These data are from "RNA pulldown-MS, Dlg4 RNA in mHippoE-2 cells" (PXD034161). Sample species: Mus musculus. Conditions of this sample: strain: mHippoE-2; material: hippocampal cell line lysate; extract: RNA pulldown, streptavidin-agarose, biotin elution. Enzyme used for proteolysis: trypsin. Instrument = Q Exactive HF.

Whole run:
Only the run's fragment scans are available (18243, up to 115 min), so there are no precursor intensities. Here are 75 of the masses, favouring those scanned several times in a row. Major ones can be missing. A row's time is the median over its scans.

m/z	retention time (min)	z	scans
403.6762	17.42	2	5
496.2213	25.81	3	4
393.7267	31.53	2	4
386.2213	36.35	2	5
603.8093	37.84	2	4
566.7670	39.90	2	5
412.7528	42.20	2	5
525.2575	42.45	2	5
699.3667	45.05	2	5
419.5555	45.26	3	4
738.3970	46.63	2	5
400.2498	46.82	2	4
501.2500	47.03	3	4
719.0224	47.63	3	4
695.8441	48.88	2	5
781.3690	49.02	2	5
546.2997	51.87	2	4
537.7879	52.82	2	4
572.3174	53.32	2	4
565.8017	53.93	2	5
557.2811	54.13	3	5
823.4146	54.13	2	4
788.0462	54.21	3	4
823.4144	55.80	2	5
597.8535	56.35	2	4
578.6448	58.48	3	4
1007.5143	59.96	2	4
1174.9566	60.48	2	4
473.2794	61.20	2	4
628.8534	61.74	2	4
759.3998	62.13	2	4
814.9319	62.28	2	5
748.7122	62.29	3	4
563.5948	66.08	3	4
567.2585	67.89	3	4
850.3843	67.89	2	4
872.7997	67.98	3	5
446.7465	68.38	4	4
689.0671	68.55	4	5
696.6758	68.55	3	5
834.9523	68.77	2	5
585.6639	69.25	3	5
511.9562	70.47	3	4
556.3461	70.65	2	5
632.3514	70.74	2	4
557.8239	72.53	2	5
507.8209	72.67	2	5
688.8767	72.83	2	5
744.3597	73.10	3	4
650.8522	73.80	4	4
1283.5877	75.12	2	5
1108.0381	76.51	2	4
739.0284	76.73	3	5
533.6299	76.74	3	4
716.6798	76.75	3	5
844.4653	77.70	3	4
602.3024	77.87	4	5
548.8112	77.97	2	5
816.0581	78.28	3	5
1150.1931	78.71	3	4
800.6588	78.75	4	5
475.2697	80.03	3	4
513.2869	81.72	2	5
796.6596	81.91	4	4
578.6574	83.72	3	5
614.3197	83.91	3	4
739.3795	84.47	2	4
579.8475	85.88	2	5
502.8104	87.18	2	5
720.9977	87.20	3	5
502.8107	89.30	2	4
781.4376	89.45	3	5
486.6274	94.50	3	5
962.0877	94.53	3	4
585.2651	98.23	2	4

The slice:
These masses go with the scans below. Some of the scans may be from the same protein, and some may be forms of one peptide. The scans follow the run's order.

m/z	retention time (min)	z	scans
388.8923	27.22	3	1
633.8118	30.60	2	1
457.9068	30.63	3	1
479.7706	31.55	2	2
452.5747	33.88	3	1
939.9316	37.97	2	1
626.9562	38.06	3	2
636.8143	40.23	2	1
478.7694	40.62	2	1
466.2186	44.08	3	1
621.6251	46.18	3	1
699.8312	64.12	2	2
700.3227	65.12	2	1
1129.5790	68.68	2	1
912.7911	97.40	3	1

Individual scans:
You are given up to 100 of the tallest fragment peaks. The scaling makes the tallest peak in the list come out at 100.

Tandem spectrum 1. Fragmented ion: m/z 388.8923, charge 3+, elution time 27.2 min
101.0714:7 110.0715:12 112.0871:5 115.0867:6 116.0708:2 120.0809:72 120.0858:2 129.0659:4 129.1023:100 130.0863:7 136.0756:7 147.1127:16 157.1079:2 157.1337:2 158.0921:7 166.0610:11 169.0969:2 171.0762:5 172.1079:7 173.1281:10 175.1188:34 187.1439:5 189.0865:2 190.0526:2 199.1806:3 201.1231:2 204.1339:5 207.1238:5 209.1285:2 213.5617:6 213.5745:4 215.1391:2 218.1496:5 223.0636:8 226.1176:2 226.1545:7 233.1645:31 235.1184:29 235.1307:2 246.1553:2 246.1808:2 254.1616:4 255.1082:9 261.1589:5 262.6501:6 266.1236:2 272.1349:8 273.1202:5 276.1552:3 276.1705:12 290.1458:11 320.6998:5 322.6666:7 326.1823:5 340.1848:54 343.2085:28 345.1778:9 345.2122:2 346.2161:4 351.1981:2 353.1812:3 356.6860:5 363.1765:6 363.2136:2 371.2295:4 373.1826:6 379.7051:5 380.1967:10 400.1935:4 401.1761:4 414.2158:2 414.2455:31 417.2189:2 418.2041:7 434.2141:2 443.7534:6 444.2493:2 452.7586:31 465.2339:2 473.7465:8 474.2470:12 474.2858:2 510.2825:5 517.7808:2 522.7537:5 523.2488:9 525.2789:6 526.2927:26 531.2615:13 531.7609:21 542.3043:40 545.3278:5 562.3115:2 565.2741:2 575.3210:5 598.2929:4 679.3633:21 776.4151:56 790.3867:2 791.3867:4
Peak annotations: immonium F at 120.0809, y7+ at 776.4151, y6++ at 340.1848, y5+ at 542.3043, y1+ at 175.1188, y4+ at 414.2455, y8++ at 452.7586, a2+ at 233.1645, internal PH at 235.1184, y3+ at 343.2085, y9++ at 526.2927, y6+ at 679.3633, immonium H at 110.0715, internal FK at 276.1705, y7-NH3++ at 380.1967, y1-NH3+ at 158.0921, y3++ at 172.1079, immonium Q at 101.0714, internal KP at 226.1545, internal PHQ at 363.1765, y5-NH3+ at 525.2789, b2+ at 261.1589, internal FKPH at 510.2825, immonium R-NH3 at 112.0871, y3-NH3+ at 326.1823, internal PH-CO at 207.1238, y9+++ at 351.1981, internal PHQA at 434.2141, y9-NH3++ at 517.7808, y8-NH3++ at 444.2493, internal AP at 169.0969, y2+ at 246.1553, internal HQ at 266.1236, internal KPH at 363.2136, y1-H2O+ at 157.1079
Best hit: LFKPHQAPAR
P(correct): 0.99

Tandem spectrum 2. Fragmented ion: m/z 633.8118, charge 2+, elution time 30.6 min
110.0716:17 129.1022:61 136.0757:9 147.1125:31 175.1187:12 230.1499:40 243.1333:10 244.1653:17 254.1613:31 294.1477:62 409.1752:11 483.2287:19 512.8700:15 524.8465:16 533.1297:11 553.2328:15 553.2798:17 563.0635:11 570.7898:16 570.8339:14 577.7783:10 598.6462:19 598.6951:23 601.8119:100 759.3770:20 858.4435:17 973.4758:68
Peak annotations: no ion series assigned
Best hit: no reliable match

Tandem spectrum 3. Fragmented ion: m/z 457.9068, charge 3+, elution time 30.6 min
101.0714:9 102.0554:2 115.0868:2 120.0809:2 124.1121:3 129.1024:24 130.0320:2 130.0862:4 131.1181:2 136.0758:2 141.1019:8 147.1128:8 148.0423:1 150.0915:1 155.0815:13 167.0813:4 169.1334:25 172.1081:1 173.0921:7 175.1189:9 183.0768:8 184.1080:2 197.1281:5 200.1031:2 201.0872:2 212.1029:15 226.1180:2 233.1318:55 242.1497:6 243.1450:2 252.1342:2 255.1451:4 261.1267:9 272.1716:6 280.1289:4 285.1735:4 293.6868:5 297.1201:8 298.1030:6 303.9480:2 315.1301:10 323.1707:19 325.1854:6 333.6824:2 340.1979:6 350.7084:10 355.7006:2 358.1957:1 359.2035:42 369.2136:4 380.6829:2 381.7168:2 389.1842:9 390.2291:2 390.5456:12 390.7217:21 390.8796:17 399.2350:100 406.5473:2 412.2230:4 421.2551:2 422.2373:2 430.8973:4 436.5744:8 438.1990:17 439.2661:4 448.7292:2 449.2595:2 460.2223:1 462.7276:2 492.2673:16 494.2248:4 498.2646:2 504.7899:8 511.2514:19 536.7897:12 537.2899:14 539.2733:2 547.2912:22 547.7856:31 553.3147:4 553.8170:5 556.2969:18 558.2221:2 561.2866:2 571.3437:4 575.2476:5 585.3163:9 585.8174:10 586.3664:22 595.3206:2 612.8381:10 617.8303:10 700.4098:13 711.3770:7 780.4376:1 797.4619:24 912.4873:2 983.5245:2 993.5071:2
Peak annotations: y7++ at 399.2350, a2+ at 233.1318, y3+ at 359.2035, y10-NH3++ at 547.7856, y7+ at 797.4619, y10-H2O++ at 547.2912, y5+ at 586.3664, y7-NH3++ at 390.7217, b5-CH4SO+ at 511.2514, y10++ at 556.2969, y9++ at 492.2673, internal PN at 212.1029, y6+ at 700.4098, y6++ at 350.7084, y11++ at 612.8381, internal QAD at 315.1301, b3+ at 389.1842, immonium Q at 101.0714, y1+ at 175.1189, b2+ at 261.1267, p-CH4SO+++ at 436.5744, y2+ at 272.1716, b3-CH4SO+ at 325.1854, internal PNK at 340.1979, internal LQ at 242.1497, y5++ at 293.6868, b5+ at 575.2476, b2-CH4SO+ at 197.1281, y2-NH3+ at 255.1451, internal PNKV at 439.2661, y5-NH3++ at 285.1735, y7-H2O++ at 390.2291, b5-NH3+ at 558.2221, internal NK at 243.1450, y8+ at 912.4873, internal QA at 200.1031, y9+ at 983.5245, internal PN-CO at 184.1080, internal QA-CO at 172.1081, b4+ at 460.2223, y7-NH3+ at 780.4376
Best hit: M[Oxidation]LQADPNKVSPR
P(correct): 0.99

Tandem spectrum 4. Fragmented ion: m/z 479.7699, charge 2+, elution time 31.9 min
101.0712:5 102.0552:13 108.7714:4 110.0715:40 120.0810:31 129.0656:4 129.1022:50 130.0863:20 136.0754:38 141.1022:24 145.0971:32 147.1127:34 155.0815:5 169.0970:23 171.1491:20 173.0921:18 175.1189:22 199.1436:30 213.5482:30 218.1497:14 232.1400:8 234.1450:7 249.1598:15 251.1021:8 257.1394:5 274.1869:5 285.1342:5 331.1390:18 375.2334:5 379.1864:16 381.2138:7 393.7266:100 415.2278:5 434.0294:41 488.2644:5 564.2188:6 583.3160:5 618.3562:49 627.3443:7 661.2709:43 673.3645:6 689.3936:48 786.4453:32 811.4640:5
Peak annotations: y8++ at 393.7266, y6+ at 618.3562, y7+ at 689.3936, y8+ at 786.4453, a2+ at 145.0971, y1+ at 175.1189, b2+ at 173.0921, y3+ at 375.2334, b2-H2O+ at 155.0815
Best hit: TAPAGSVISR
P(correct): 0.99

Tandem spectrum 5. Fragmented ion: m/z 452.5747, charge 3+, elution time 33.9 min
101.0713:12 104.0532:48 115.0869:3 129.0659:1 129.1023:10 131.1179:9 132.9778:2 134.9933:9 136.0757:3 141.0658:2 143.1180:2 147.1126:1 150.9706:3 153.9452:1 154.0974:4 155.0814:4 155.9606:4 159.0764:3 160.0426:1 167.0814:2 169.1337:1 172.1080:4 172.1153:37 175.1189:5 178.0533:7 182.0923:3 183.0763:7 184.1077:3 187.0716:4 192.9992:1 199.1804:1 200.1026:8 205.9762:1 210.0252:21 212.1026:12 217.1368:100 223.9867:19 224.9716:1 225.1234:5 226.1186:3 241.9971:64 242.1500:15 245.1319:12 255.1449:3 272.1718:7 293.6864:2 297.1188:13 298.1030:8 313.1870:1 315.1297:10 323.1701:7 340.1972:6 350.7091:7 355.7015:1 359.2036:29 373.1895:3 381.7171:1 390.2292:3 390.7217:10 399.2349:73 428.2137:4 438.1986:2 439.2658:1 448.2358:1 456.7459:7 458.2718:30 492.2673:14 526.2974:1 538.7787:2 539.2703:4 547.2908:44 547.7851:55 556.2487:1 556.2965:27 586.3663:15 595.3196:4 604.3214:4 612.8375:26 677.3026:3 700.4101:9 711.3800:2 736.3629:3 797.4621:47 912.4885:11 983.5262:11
Against scan 3, the neutral mass is about 16.00 Da lighter. The peaks in common include that scan's y6++, y7+, y7++, y8+, y9+, y9++, y10++ and y11++. Shifted by that mass: that scan's b2+ to 245.1319, b3+ to 373.1895.
Peak annotations: a2+ at 217.1368, y7++ at 399.2349, y10-NH3++ at 547.7851, immonium M at 104.0532, y7+ at 797.4621, y10-H2O++ at 547.2908, y4+ at 458.2718, y3+ at 359.2036, y10++ at 556.2965, y11++ at 612.8375, internal LQ at 242.1500, y5+ at 586.3663, y9++ at 492.2673, b2+ at 245.1319, immonium Q at 101.0713, internal PN at 212.1026, y9+ at 983.5262, y8+ at 912.4885, y7-NH3++ at 390.7217, internal QAD at 315.1297, y6+ at 700.4101, internal QA at 200.1026, y2+ at 272.1718, y6++ at 350.7091, y8++ at 456.7459, internal PNK at 340.1972, y1+ at 175.1189, internal LQAD at 428.2137, y11-NH3++ at 604.3214, internal AD at 187.0716, internal QA-CO at 172.1080, y2-NH3+ at 255.1449, b3+ at 373.1895, internal PN-CO at 184.1077, y7-H2O++ at 390.2292, internal AD-CO at 159.0764, y5++ at 293.6864, internal PNKV at 439.2658, y8-NH3++ at 448.2358, internal LQA at 313.1870, internal PNKVS at 526.2974
Best hit: MLQADPNKVSPR
P(correct): 0.99

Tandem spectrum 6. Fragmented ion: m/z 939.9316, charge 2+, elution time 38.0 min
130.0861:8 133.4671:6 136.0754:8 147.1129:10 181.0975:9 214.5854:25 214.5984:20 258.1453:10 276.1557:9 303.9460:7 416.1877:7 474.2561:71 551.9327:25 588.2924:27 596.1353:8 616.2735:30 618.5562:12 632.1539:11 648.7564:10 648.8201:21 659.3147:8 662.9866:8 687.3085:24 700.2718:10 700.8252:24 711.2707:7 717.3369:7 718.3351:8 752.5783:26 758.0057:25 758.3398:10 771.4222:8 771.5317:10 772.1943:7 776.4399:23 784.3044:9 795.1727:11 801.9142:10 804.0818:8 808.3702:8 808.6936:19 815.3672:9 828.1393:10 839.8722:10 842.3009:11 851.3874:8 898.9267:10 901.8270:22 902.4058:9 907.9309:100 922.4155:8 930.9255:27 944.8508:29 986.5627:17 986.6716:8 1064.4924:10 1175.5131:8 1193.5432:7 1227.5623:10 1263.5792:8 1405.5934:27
Peak annotations: p-CH4SO++ at 907.9309, y4+ at 474.2561, b5+ at 616.2735, b12+ at 1405.5934, p-H2O++ at 930.9255, y5+ at 588.2924, b6+ at 687.3085, y12++ at 700.8252, y1+ at 147.1129, y9+ at 1064.4924, b11-CH4SO+ at 1227.5623, y2-H2O+ at 258.1453, y14++ at 839.8722, y13++ at 758.3398, y2+ at 276.1557, b7+ at 815.3672, b8+ at 902.4058, y1-NH3+ at 130.0861, a6+ at 659.3147, y10-NH3+ at 1175.5131, y11+ at 1263.5792, immonium Y at 136.0754, y6+ at 717.3369
Best hit: LSYDHAQSM[Oxidation]IENPTEK
P(correct): 0.99

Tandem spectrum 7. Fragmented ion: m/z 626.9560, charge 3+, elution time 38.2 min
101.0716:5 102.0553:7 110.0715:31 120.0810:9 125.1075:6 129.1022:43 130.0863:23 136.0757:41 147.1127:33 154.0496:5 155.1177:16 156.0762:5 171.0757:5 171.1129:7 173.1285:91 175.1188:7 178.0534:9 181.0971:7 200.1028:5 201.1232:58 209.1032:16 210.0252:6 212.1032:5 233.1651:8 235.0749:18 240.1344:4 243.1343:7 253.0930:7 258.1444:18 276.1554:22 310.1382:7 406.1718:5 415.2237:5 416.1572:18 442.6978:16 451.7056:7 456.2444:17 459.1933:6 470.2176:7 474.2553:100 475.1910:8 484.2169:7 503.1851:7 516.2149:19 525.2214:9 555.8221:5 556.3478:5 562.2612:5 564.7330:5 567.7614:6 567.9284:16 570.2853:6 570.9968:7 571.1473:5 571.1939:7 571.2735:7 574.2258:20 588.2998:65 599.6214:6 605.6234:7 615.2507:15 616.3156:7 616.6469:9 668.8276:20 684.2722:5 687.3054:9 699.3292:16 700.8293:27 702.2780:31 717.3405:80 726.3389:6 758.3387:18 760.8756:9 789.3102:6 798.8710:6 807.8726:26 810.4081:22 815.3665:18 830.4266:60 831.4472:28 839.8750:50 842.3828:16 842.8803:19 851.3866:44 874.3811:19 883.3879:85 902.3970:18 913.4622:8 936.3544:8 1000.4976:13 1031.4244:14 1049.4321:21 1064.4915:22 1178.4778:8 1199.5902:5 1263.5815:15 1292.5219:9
The same neutral mass as scan 6, at another charge and at about the same time. Recurring here: scan 6's y4+, y5+, y6+, y9+, y11+, y12++, y13++ and y14++.
Peak annotations: y4+ at 474.2553, a2+ at 173.1285, y15++ at 883.3879, y6+ at 717.3405, y5+ at 588.2998, y7+ at 830.4266, b2+ at 201.1232, y14++ at 839.8750, y15-CH4SO++ at 851.3866, y1-H2O+ at 129.1022, immonium Y at 136.0757, y1+ at 147.1127, immonium H at 110.0715, y12++ at 700.8293, y14-CH4SO++ at 807.8726, y1-NH3+ at 130.0863, y9+ at 1064.4915, y2+ at 276.1554, b9+ at 1049.4321, y12-CH4SO++ at 668.8276, b9-H2O++ at 516.2149, y15-H2O++ at 874.3811, b8+ at 902.3970, internal YDH at 416.1572, y13++ at 758.3387, internal SM[Oxidation] at 235.0749, y2-H2O+ at 258.1444, b7+ at 815.3665, y4-H2O+ at 456.2444, y6-H2O+ at 699.3292, b8-H2O++ at 442.6978, internal HA at 209.1032, y11+ at 1263.5815, b9-H2O+ at 1031.4244, y9-CH4SO+ at 1000.4976, b9++ at 525.2214, b6+ at 687.3054, y8-CH4SO+ at 913.4622, immonium E at 102.0553, internal IE at 243.1343, b8++ at 451.7056, internal DH at 253.0930, p-CH4SO+++ at 605.6234, y5-NH3+ at 571.2735, internal SYDH at 503.1851, y5-H2O+ at 570.2853, y13-CH4SO++ at 726.3389, y11-CH4SO+ at 1199.5902, internal AQ at 200.1028, internal NP at 212.1032, immonium Q at 101.0716
Best hit: LSYDHAQSM[Oxidation]IENPTEK
P(correct): 0.99

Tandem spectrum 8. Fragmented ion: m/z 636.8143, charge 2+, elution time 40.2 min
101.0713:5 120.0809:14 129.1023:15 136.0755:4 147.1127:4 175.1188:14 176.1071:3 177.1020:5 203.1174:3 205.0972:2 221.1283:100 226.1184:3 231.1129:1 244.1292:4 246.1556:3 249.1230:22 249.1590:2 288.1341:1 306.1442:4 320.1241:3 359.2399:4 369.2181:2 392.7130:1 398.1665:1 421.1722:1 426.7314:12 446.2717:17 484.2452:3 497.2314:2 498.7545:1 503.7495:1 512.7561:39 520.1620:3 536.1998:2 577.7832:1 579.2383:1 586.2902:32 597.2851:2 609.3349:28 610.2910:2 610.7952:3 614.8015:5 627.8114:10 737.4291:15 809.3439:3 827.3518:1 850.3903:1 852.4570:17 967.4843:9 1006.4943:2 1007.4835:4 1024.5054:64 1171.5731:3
Peak annotations: a2+ at 221.1283, y9+ at 1024.5054, y9++ at 512.7561, y10++ at 586.2902, y5+ at 609.3349, b2+ at 249.1230, y7+ at 852.4570, y4+ at 446.2717, y6+ at 737.4291, immonium F at 120.0809, y1+ at 175.1188, y7++ at 426.7314, p-H2O++ at 627.8114, y8+ at 967.4843, internal FG-CO at 177.1020, immonium Y at 136.0755, b3+ at 306.1442, y3+ at 359.2399, internal DK at 244.1292, y9-NH3+ at 1007.4835, y8++ at 484.2452, y2+ at 246.1556, y10+ at 1171.5731, internal FGD at 320.1241, b7-H2O+ at 809.3439, b5+ at 536.1998, y9-H2O+ at 1006.4943, internal FG at 205.0972, y6++ at 369.2181, b4+ at 421.1722, b3-H2O+ at 288.1341, b7+ at 827.3518, y9-H2O++ at 503.7495, b2-H2O+ at 231.1129
Best hit: TFGDDKYSLAR
P(correct): 0.99

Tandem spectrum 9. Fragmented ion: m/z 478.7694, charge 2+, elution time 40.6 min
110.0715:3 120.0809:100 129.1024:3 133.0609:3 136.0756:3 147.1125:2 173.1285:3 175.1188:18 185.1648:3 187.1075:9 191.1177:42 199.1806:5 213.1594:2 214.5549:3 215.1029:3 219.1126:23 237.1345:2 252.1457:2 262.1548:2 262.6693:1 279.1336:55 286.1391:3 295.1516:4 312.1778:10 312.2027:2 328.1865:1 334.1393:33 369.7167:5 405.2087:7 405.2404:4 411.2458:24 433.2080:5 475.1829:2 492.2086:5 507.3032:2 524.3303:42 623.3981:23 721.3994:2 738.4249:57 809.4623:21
Peak annotations: immonium F at 120.0809, y6+ at 738.4249, a2+ at 191.1177, y4+ at 524.3303, b3+ at 334.1393, y3+ at 411.2458, y5+ at 623.3981, b2+ at 219.1126, y7+ at 809.4623, y1+ at 175.1188, y2+ at 312.1778, internal DV-CO at 187.1075, b4+ at 433.2080, y6++ at 369.7167, y2-NH3+ at 295.1516, internal ADV at 286.1391, internal DV at 215.1029, immonium H at 110.0715, internal VI-CO at 185.1648, y6-NH3+ at 721.3994, y5++ at 312.2027, internal VH at 237.1345, internal VI at 213.1594, y4-NH3+ at 507.3032, internal DVI at 328.1865, y4++ at 262.6693
Best hit: FADVIVHR
P(correct): 0.99

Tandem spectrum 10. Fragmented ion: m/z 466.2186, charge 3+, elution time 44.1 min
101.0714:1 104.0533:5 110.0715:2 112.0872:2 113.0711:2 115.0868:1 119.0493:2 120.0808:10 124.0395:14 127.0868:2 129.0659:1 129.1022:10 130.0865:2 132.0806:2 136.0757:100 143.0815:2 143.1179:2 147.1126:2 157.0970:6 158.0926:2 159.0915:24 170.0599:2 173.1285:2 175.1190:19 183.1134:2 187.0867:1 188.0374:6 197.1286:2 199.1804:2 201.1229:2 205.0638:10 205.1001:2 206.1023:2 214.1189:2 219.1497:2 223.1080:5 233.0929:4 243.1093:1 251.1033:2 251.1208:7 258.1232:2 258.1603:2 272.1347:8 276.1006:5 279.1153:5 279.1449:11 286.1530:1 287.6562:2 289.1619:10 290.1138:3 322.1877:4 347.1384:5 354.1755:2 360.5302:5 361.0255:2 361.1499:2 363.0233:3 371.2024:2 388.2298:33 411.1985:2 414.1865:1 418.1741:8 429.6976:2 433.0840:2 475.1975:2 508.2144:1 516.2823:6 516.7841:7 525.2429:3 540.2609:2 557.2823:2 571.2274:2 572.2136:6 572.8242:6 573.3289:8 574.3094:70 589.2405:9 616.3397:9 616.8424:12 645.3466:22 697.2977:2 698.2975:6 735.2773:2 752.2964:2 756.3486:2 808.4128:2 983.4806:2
Peak annotations: immonium Y at 136.0757, y4+ at 574.3094, y3+ at 388.2298, immonium W at 159.0915, y5+ at 645.3466, y1+ at 175.1190, y4-NH3++ at 279.1449, b2+ at 205.0638, y2+ at 289.1619, b7+ at 589.2405, y2-NH3+ at 272.1347, b5+ at 418.1741, b7-NH3+ at 572.2136, immonium M at 104.0533, b3+ at 276.1006, b4+ at 347.1384, b7-CH4SO+ at 525.2429, b8+ at 752.2964, immonium R-NH3 at 112.0872, y4-NH3+ at 557.2823, b5-CH4SO+ at 354.1755, b6+ at 475.1975, b6-CH4SO+ at 411.1985, internal AA at 143.0815, b7-H2O+ at 571.2274, y6+ at 808.4128, internal WV-CO at 258.1603, y1-NH3+ at 158.0926, b8-NH3+ at 735.2773, internal VN at 214.1189, internal AW at 258.1232, y4++ at 287.6562, y3-NH3+ at 371.2024, internal WV at 286.1530, internal AA-CO at 115.0868, internal AG at 129.0659, internal AGN at 243.1093, internal AG-CO at 101.0714
Best hit: GM[Oxidation]AAAGNYAWVNR
P(correct): 0.99

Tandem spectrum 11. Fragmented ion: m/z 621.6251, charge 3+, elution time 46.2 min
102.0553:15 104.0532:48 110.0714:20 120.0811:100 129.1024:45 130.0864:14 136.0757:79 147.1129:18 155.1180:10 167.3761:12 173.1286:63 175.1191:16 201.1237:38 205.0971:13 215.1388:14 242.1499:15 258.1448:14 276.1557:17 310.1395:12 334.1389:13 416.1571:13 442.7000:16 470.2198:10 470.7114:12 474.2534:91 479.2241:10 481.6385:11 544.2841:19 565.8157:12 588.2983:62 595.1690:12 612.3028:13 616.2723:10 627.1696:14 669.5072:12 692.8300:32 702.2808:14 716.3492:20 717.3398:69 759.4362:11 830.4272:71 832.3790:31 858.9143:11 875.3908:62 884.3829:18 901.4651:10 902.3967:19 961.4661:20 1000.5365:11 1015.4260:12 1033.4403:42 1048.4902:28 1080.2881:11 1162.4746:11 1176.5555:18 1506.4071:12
Compared with scan 7, this peptide measures about 15.99 Da lighter. Recurring here: that scan's b2+, b8+, y1+, y2+, y4+, y5+, y6+ and y7+. Shifted by that mass, divided by the ion's charge: that scan's b9+ to 1033.4403, y9+ to 1048.4902, y12++ to 692.8300, y15++ to 875.3908.
Peak annotations: y4+ at 474.2534, immonium Y at 136.0757, y7+ at 830.4272, y6+ at 717.3398, a2+ at 173.1286, y15++ at 875.3908, y5+ at 588.2983, immonium M at 104.0532, y1-H2O+ at 129.1024, b9+ at 1033.4403, b2+ at 201.1237, y12++ at 692.8300, y9+ at 1048.4902, immonium H at 110.0714, y8+ at 961.4661, b8+ at 902.3967, y10+ at 1176.5555, b8-H2O+ at 884.3829, y1+ at 147.1129, y2+ at 276.1557, b8-H2O++ at 442.7000, immonium E at 102.0553, y1-NH3+ at 130.0864, y2-H2O+ at 258.1448, internal YDH at 416.1571, b9-H2O+ at 1015.4260, b5+ at 616.2723
Best hit: LSYDHAQSMIENPTEK
P(correct): 0.99

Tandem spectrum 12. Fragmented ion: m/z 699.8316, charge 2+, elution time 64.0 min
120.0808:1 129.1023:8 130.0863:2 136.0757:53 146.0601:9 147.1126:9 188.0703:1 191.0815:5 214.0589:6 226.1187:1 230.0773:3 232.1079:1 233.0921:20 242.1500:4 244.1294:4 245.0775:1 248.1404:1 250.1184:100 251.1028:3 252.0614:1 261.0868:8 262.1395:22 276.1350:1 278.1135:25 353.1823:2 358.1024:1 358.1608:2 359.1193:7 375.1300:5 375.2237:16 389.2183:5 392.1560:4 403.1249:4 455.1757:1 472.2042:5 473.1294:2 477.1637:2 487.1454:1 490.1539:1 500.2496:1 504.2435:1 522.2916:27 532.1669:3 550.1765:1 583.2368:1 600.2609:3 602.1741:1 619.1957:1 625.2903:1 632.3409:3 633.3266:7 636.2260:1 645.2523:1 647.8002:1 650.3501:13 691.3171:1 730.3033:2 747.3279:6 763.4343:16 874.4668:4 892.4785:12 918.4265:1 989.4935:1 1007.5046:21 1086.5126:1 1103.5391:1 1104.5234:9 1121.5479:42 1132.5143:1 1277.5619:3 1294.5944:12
Peak annotations: a2+ at 250.1184, immonium Y at 136.0757, y9+ at 1121.5479, y4+ at 522.2916, b2+ at 278.1135, y2+ at 262.1395, y8+ at 1007.5046, y6+ at 763.4343, y3+ at 375.2237, y5+ at 650.3501, y7+ at 892.4785, y1+ at 147.1126, y9-NH3+ at 1104.5234, y1-H2O+ at 129.1023, b2-NH3+ at 261.0868, y5-NH3+ at 633.3266, internal NDE at 359.1193, internal LQF at 389.2183, b3-NH3+ at 375.1300, internal NDEL at 472.2042, b3+ at 392.1560, y2-H2O+ at 244.1294, internal LQ at 242.1500, y7-H2O+ at 874.4668, y5-H2O+ at 632.3409, internal ND at 230.0773, y1-NH3+ at 130.0863, internal DEL at 358.1608, y9-H2O+ at 1103.5391, y8-H2O+ at 989.4935, internal DE at 245.0775, immonium F at 120.0808, internal QFLD at 504.2435, b5-NH3+ at 619.1957, internal QF at 276.1350, internal QF-CO at 248.1404, p-NH3++ at 691.3171, b4-NH3+ at 490.1539, b5+ at 636.2260
Best hit: NYNDELQFLDK
P(correct): 0.99

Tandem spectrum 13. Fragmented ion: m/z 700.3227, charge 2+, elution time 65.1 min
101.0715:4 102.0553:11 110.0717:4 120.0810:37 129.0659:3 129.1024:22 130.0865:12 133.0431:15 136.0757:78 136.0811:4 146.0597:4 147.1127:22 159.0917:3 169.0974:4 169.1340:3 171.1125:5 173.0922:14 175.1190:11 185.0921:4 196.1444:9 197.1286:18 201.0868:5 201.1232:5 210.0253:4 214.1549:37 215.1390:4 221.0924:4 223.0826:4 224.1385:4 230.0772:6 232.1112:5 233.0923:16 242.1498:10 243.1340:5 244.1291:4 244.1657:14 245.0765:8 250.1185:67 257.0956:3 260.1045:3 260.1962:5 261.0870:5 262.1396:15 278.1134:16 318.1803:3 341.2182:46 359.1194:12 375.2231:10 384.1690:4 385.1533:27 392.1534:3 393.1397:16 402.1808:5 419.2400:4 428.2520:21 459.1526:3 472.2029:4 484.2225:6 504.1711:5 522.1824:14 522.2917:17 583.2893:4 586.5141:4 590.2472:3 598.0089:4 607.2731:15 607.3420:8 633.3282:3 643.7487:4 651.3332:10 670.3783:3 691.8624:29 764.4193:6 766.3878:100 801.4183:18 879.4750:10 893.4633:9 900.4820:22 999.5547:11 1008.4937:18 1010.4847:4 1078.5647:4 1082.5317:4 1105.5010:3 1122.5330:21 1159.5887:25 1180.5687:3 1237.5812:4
Compared with scan 12, this peptide measures about 0.98 Da heavier. Shared peaks include scan 12's b2+, b3+, y1+, y2+, y3+ and y4+. Moved by the same mass: scan 12's y5+ to 651.3332, y6+ to 764.4193, y7+ to 893.4633, y8+ to 1008.4937, y9+ to 1122.5330.
Peak annotations: immonium Y at 136.0757, a2+ at 250.1185, immonium F at 120.0810, y1+ at 147.1127, y1-H2O+ at 129.1024, y9+ at 1122.5330, y8+ at 1008.4937, y4+ at 522.2917, internal YND at 393.1397, b2+ at 278.1134, y2+ at 262.1396, internal YNDE at 522.1824, internal NDE at 359.1194, y1-NH3+ at 130.0865, immonium E at 102.0553, y5+ at 651.3332, y3+ at 375.2231, y7+ at 893.4633, y6+ at 764.4193, b2-NH3+ at 261.0870, internal NDEL at 472.2029, y2-H2O+ at 244.1291, b2-H2O+ at 260.1045, b3+ at 392.1534, y9-NH3+ at 1105.5010, y5-H2O+ at 633.3282
Best hit: NYNDELQ[Deamidated]FLDK
P(correct): 0.99

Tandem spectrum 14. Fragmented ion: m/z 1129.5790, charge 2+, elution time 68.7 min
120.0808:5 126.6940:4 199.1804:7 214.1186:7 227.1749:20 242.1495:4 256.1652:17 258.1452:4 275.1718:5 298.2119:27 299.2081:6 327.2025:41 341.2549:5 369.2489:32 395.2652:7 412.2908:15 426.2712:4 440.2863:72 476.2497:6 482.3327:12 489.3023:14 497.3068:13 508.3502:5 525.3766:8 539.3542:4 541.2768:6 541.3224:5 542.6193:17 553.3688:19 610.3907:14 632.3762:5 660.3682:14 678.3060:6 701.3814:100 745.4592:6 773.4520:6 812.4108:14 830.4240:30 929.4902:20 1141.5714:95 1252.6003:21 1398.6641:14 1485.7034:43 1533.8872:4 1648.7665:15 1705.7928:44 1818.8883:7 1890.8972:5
Peak annotations: y6+ at 701.3814, y10+ at 1141.5714, b5+ at 440.2863, y15+ at 1705.7928, y13+ at 1485.7034, internal LAAA at 327.2025, b4+ at 369.2489, y7+ at 830.4240, b3+ at 298.2119, y11-NH3+ at 1252.6003, y8+ at 929.4902, b2+ at 227.1749, b6+ at 553.3688, internal LAA at 256.1652, a5+ at 412.2908, y14+ at 1648.7665, y7-H2O+ at 812.4108, y12+ at 1398.6641, b7+ at 610.3907, y4+ at 489.3023, a6+ at 525.3766, a2+ at 199.1804, internal AAA at 214.1186, a8+ at 745.4592, b8+ at 773.4520, a4+ at 341.2549, y2+ at 275.1718, y2-NH3+ at 258.1452, internal LQ at 242.1495
Best hit: LLAAALGYSEQPDVEPDTLQK
P(correct): 0.99

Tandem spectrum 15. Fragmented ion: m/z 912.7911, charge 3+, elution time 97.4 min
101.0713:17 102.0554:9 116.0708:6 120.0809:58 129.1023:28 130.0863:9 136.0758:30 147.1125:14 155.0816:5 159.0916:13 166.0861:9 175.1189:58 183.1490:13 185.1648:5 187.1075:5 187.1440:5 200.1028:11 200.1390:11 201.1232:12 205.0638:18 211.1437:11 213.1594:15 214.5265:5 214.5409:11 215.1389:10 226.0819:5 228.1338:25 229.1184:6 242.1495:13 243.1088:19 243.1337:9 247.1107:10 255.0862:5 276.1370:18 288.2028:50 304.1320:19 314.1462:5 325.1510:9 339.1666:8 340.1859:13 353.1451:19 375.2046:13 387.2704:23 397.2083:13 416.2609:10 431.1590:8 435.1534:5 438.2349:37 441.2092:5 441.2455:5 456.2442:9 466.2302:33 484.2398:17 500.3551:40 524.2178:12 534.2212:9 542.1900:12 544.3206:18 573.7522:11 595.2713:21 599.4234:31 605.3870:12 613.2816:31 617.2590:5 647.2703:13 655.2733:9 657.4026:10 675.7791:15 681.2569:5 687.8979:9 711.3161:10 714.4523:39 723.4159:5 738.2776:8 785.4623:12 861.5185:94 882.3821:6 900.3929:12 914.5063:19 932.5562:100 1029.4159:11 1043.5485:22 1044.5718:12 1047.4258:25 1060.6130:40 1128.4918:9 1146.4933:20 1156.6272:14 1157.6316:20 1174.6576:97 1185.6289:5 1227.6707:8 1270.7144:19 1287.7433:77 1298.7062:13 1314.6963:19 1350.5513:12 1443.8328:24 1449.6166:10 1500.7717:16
Peak annotations: y8+ at 932.5562, y10+ at 1174.6576, y7+ at 861.5185, y11+ at 1287.7433, y1+ at 175.1189, immonium F at 120.0809, y2+ at 288.2028, y9+ at 1060.6130, y4+ at 500.3551, y6+ at 714.4523, b5-H2O+ at 466.2302, y5+ at 599.4234, b6+ at 613.2816, internal LN at 228.1338, b10+ at 1047.4258, y13+ at 1443.8328, y3+ at 387.2704, b6-H2O+ at 595.2713, y10-NH3+ at 1157.6316, b11+ at 1146.4933, internal VM[Oxidation]G at 304.1320, internal NQ at 243.1088, y11-NH3+ at 1270.7144, b4-H2O+ at 353.1451, internal M[Oxidation]G at 205.0638, immonium Q at 101.0713, b5+ at 484.2398, internal VL at 213.1594, internal PL-CO at 183.1490, internal PLE at 340.1859, internal GPLE at 397.2083, b9+ at 900.3929, b13+ at 1350.5513, internal QA at 200.1028, internal PL at 211.1437, b10-H2O+ at 1029.4159, internal LN-CO at 200.1390, internal M[Oxidation]V at 247.1107, b14+ at 1449.6166, internal LE-CO at 215.1389, b11-H2O+ at 1128.4918, a1+ at 102.0554, internal LE at 243.1337, a5+ at 456.2442, b9-H2O+ at 882.3821, internal SEAM[Oxidation] at 435.1534, internal GP at 155.0816, internal VL-CO at 185.1648, internal NQA at 314.1462
Best hit: ESGPLESEAM[Oxidation]VM[Oxidation]GVLNQAFDVLVLR
P(correct): 0.99

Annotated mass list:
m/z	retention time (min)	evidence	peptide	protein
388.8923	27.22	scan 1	LFKPHQAPAR	Eif3h
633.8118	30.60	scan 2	unassigned	-
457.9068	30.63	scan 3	M[Oxidation]LQADPNKVSPR	Rtcb
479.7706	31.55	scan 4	TAPAGSVISR	Syde1
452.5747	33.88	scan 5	MLQADPNKVSPR	Rtcb
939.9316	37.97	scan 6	LSYDHAQSM[Oxidation]IENPTEK	Dis3l2
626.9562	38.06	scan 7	LSYDHAQSM[Oxidation]IENPTEK	Dis3l2
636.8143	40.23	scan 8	TFGDDKYSLAR	Dis3l2
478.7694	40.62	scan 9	FADVIVHR	Dis3l2
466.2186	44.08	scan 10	GM[Oxidation]AAAGNYAWVNR	Rtcb
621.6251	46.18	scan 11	LSYDHAQSMIENPTEK	Dis3l2
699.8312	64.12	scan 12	NYNDELQFLDK	Rtcb
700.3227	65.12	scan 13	NYNDELQ[Deamidated]FLDK	Rtcb
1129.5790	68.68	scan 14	LLAAALGYSEQPDVEPDTLQK	Dis3l2
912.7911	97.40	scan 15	ESGPLESEAM[Oxidation]VM[Oxidation]GVLNQAFDVLVLR	Dis3l2

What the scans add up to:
- Scans 3, 5, 10, 12 and 13: 3 peptides of RNA-splicing ligase RtcB homolog (Rtcb, Q99LF4). These scans cover residues 4-14, 199-210 and 309-321 of its 505 residues.
- Scans 6, 7, 8, 9, 11, 14 and 15: 5 peptides of DIS3-like exonuclease 2 (Dis3l2, Q8CI75). These scans cover residues 490-505, 645-655, 704-732 and 762-786 of its 870 residues.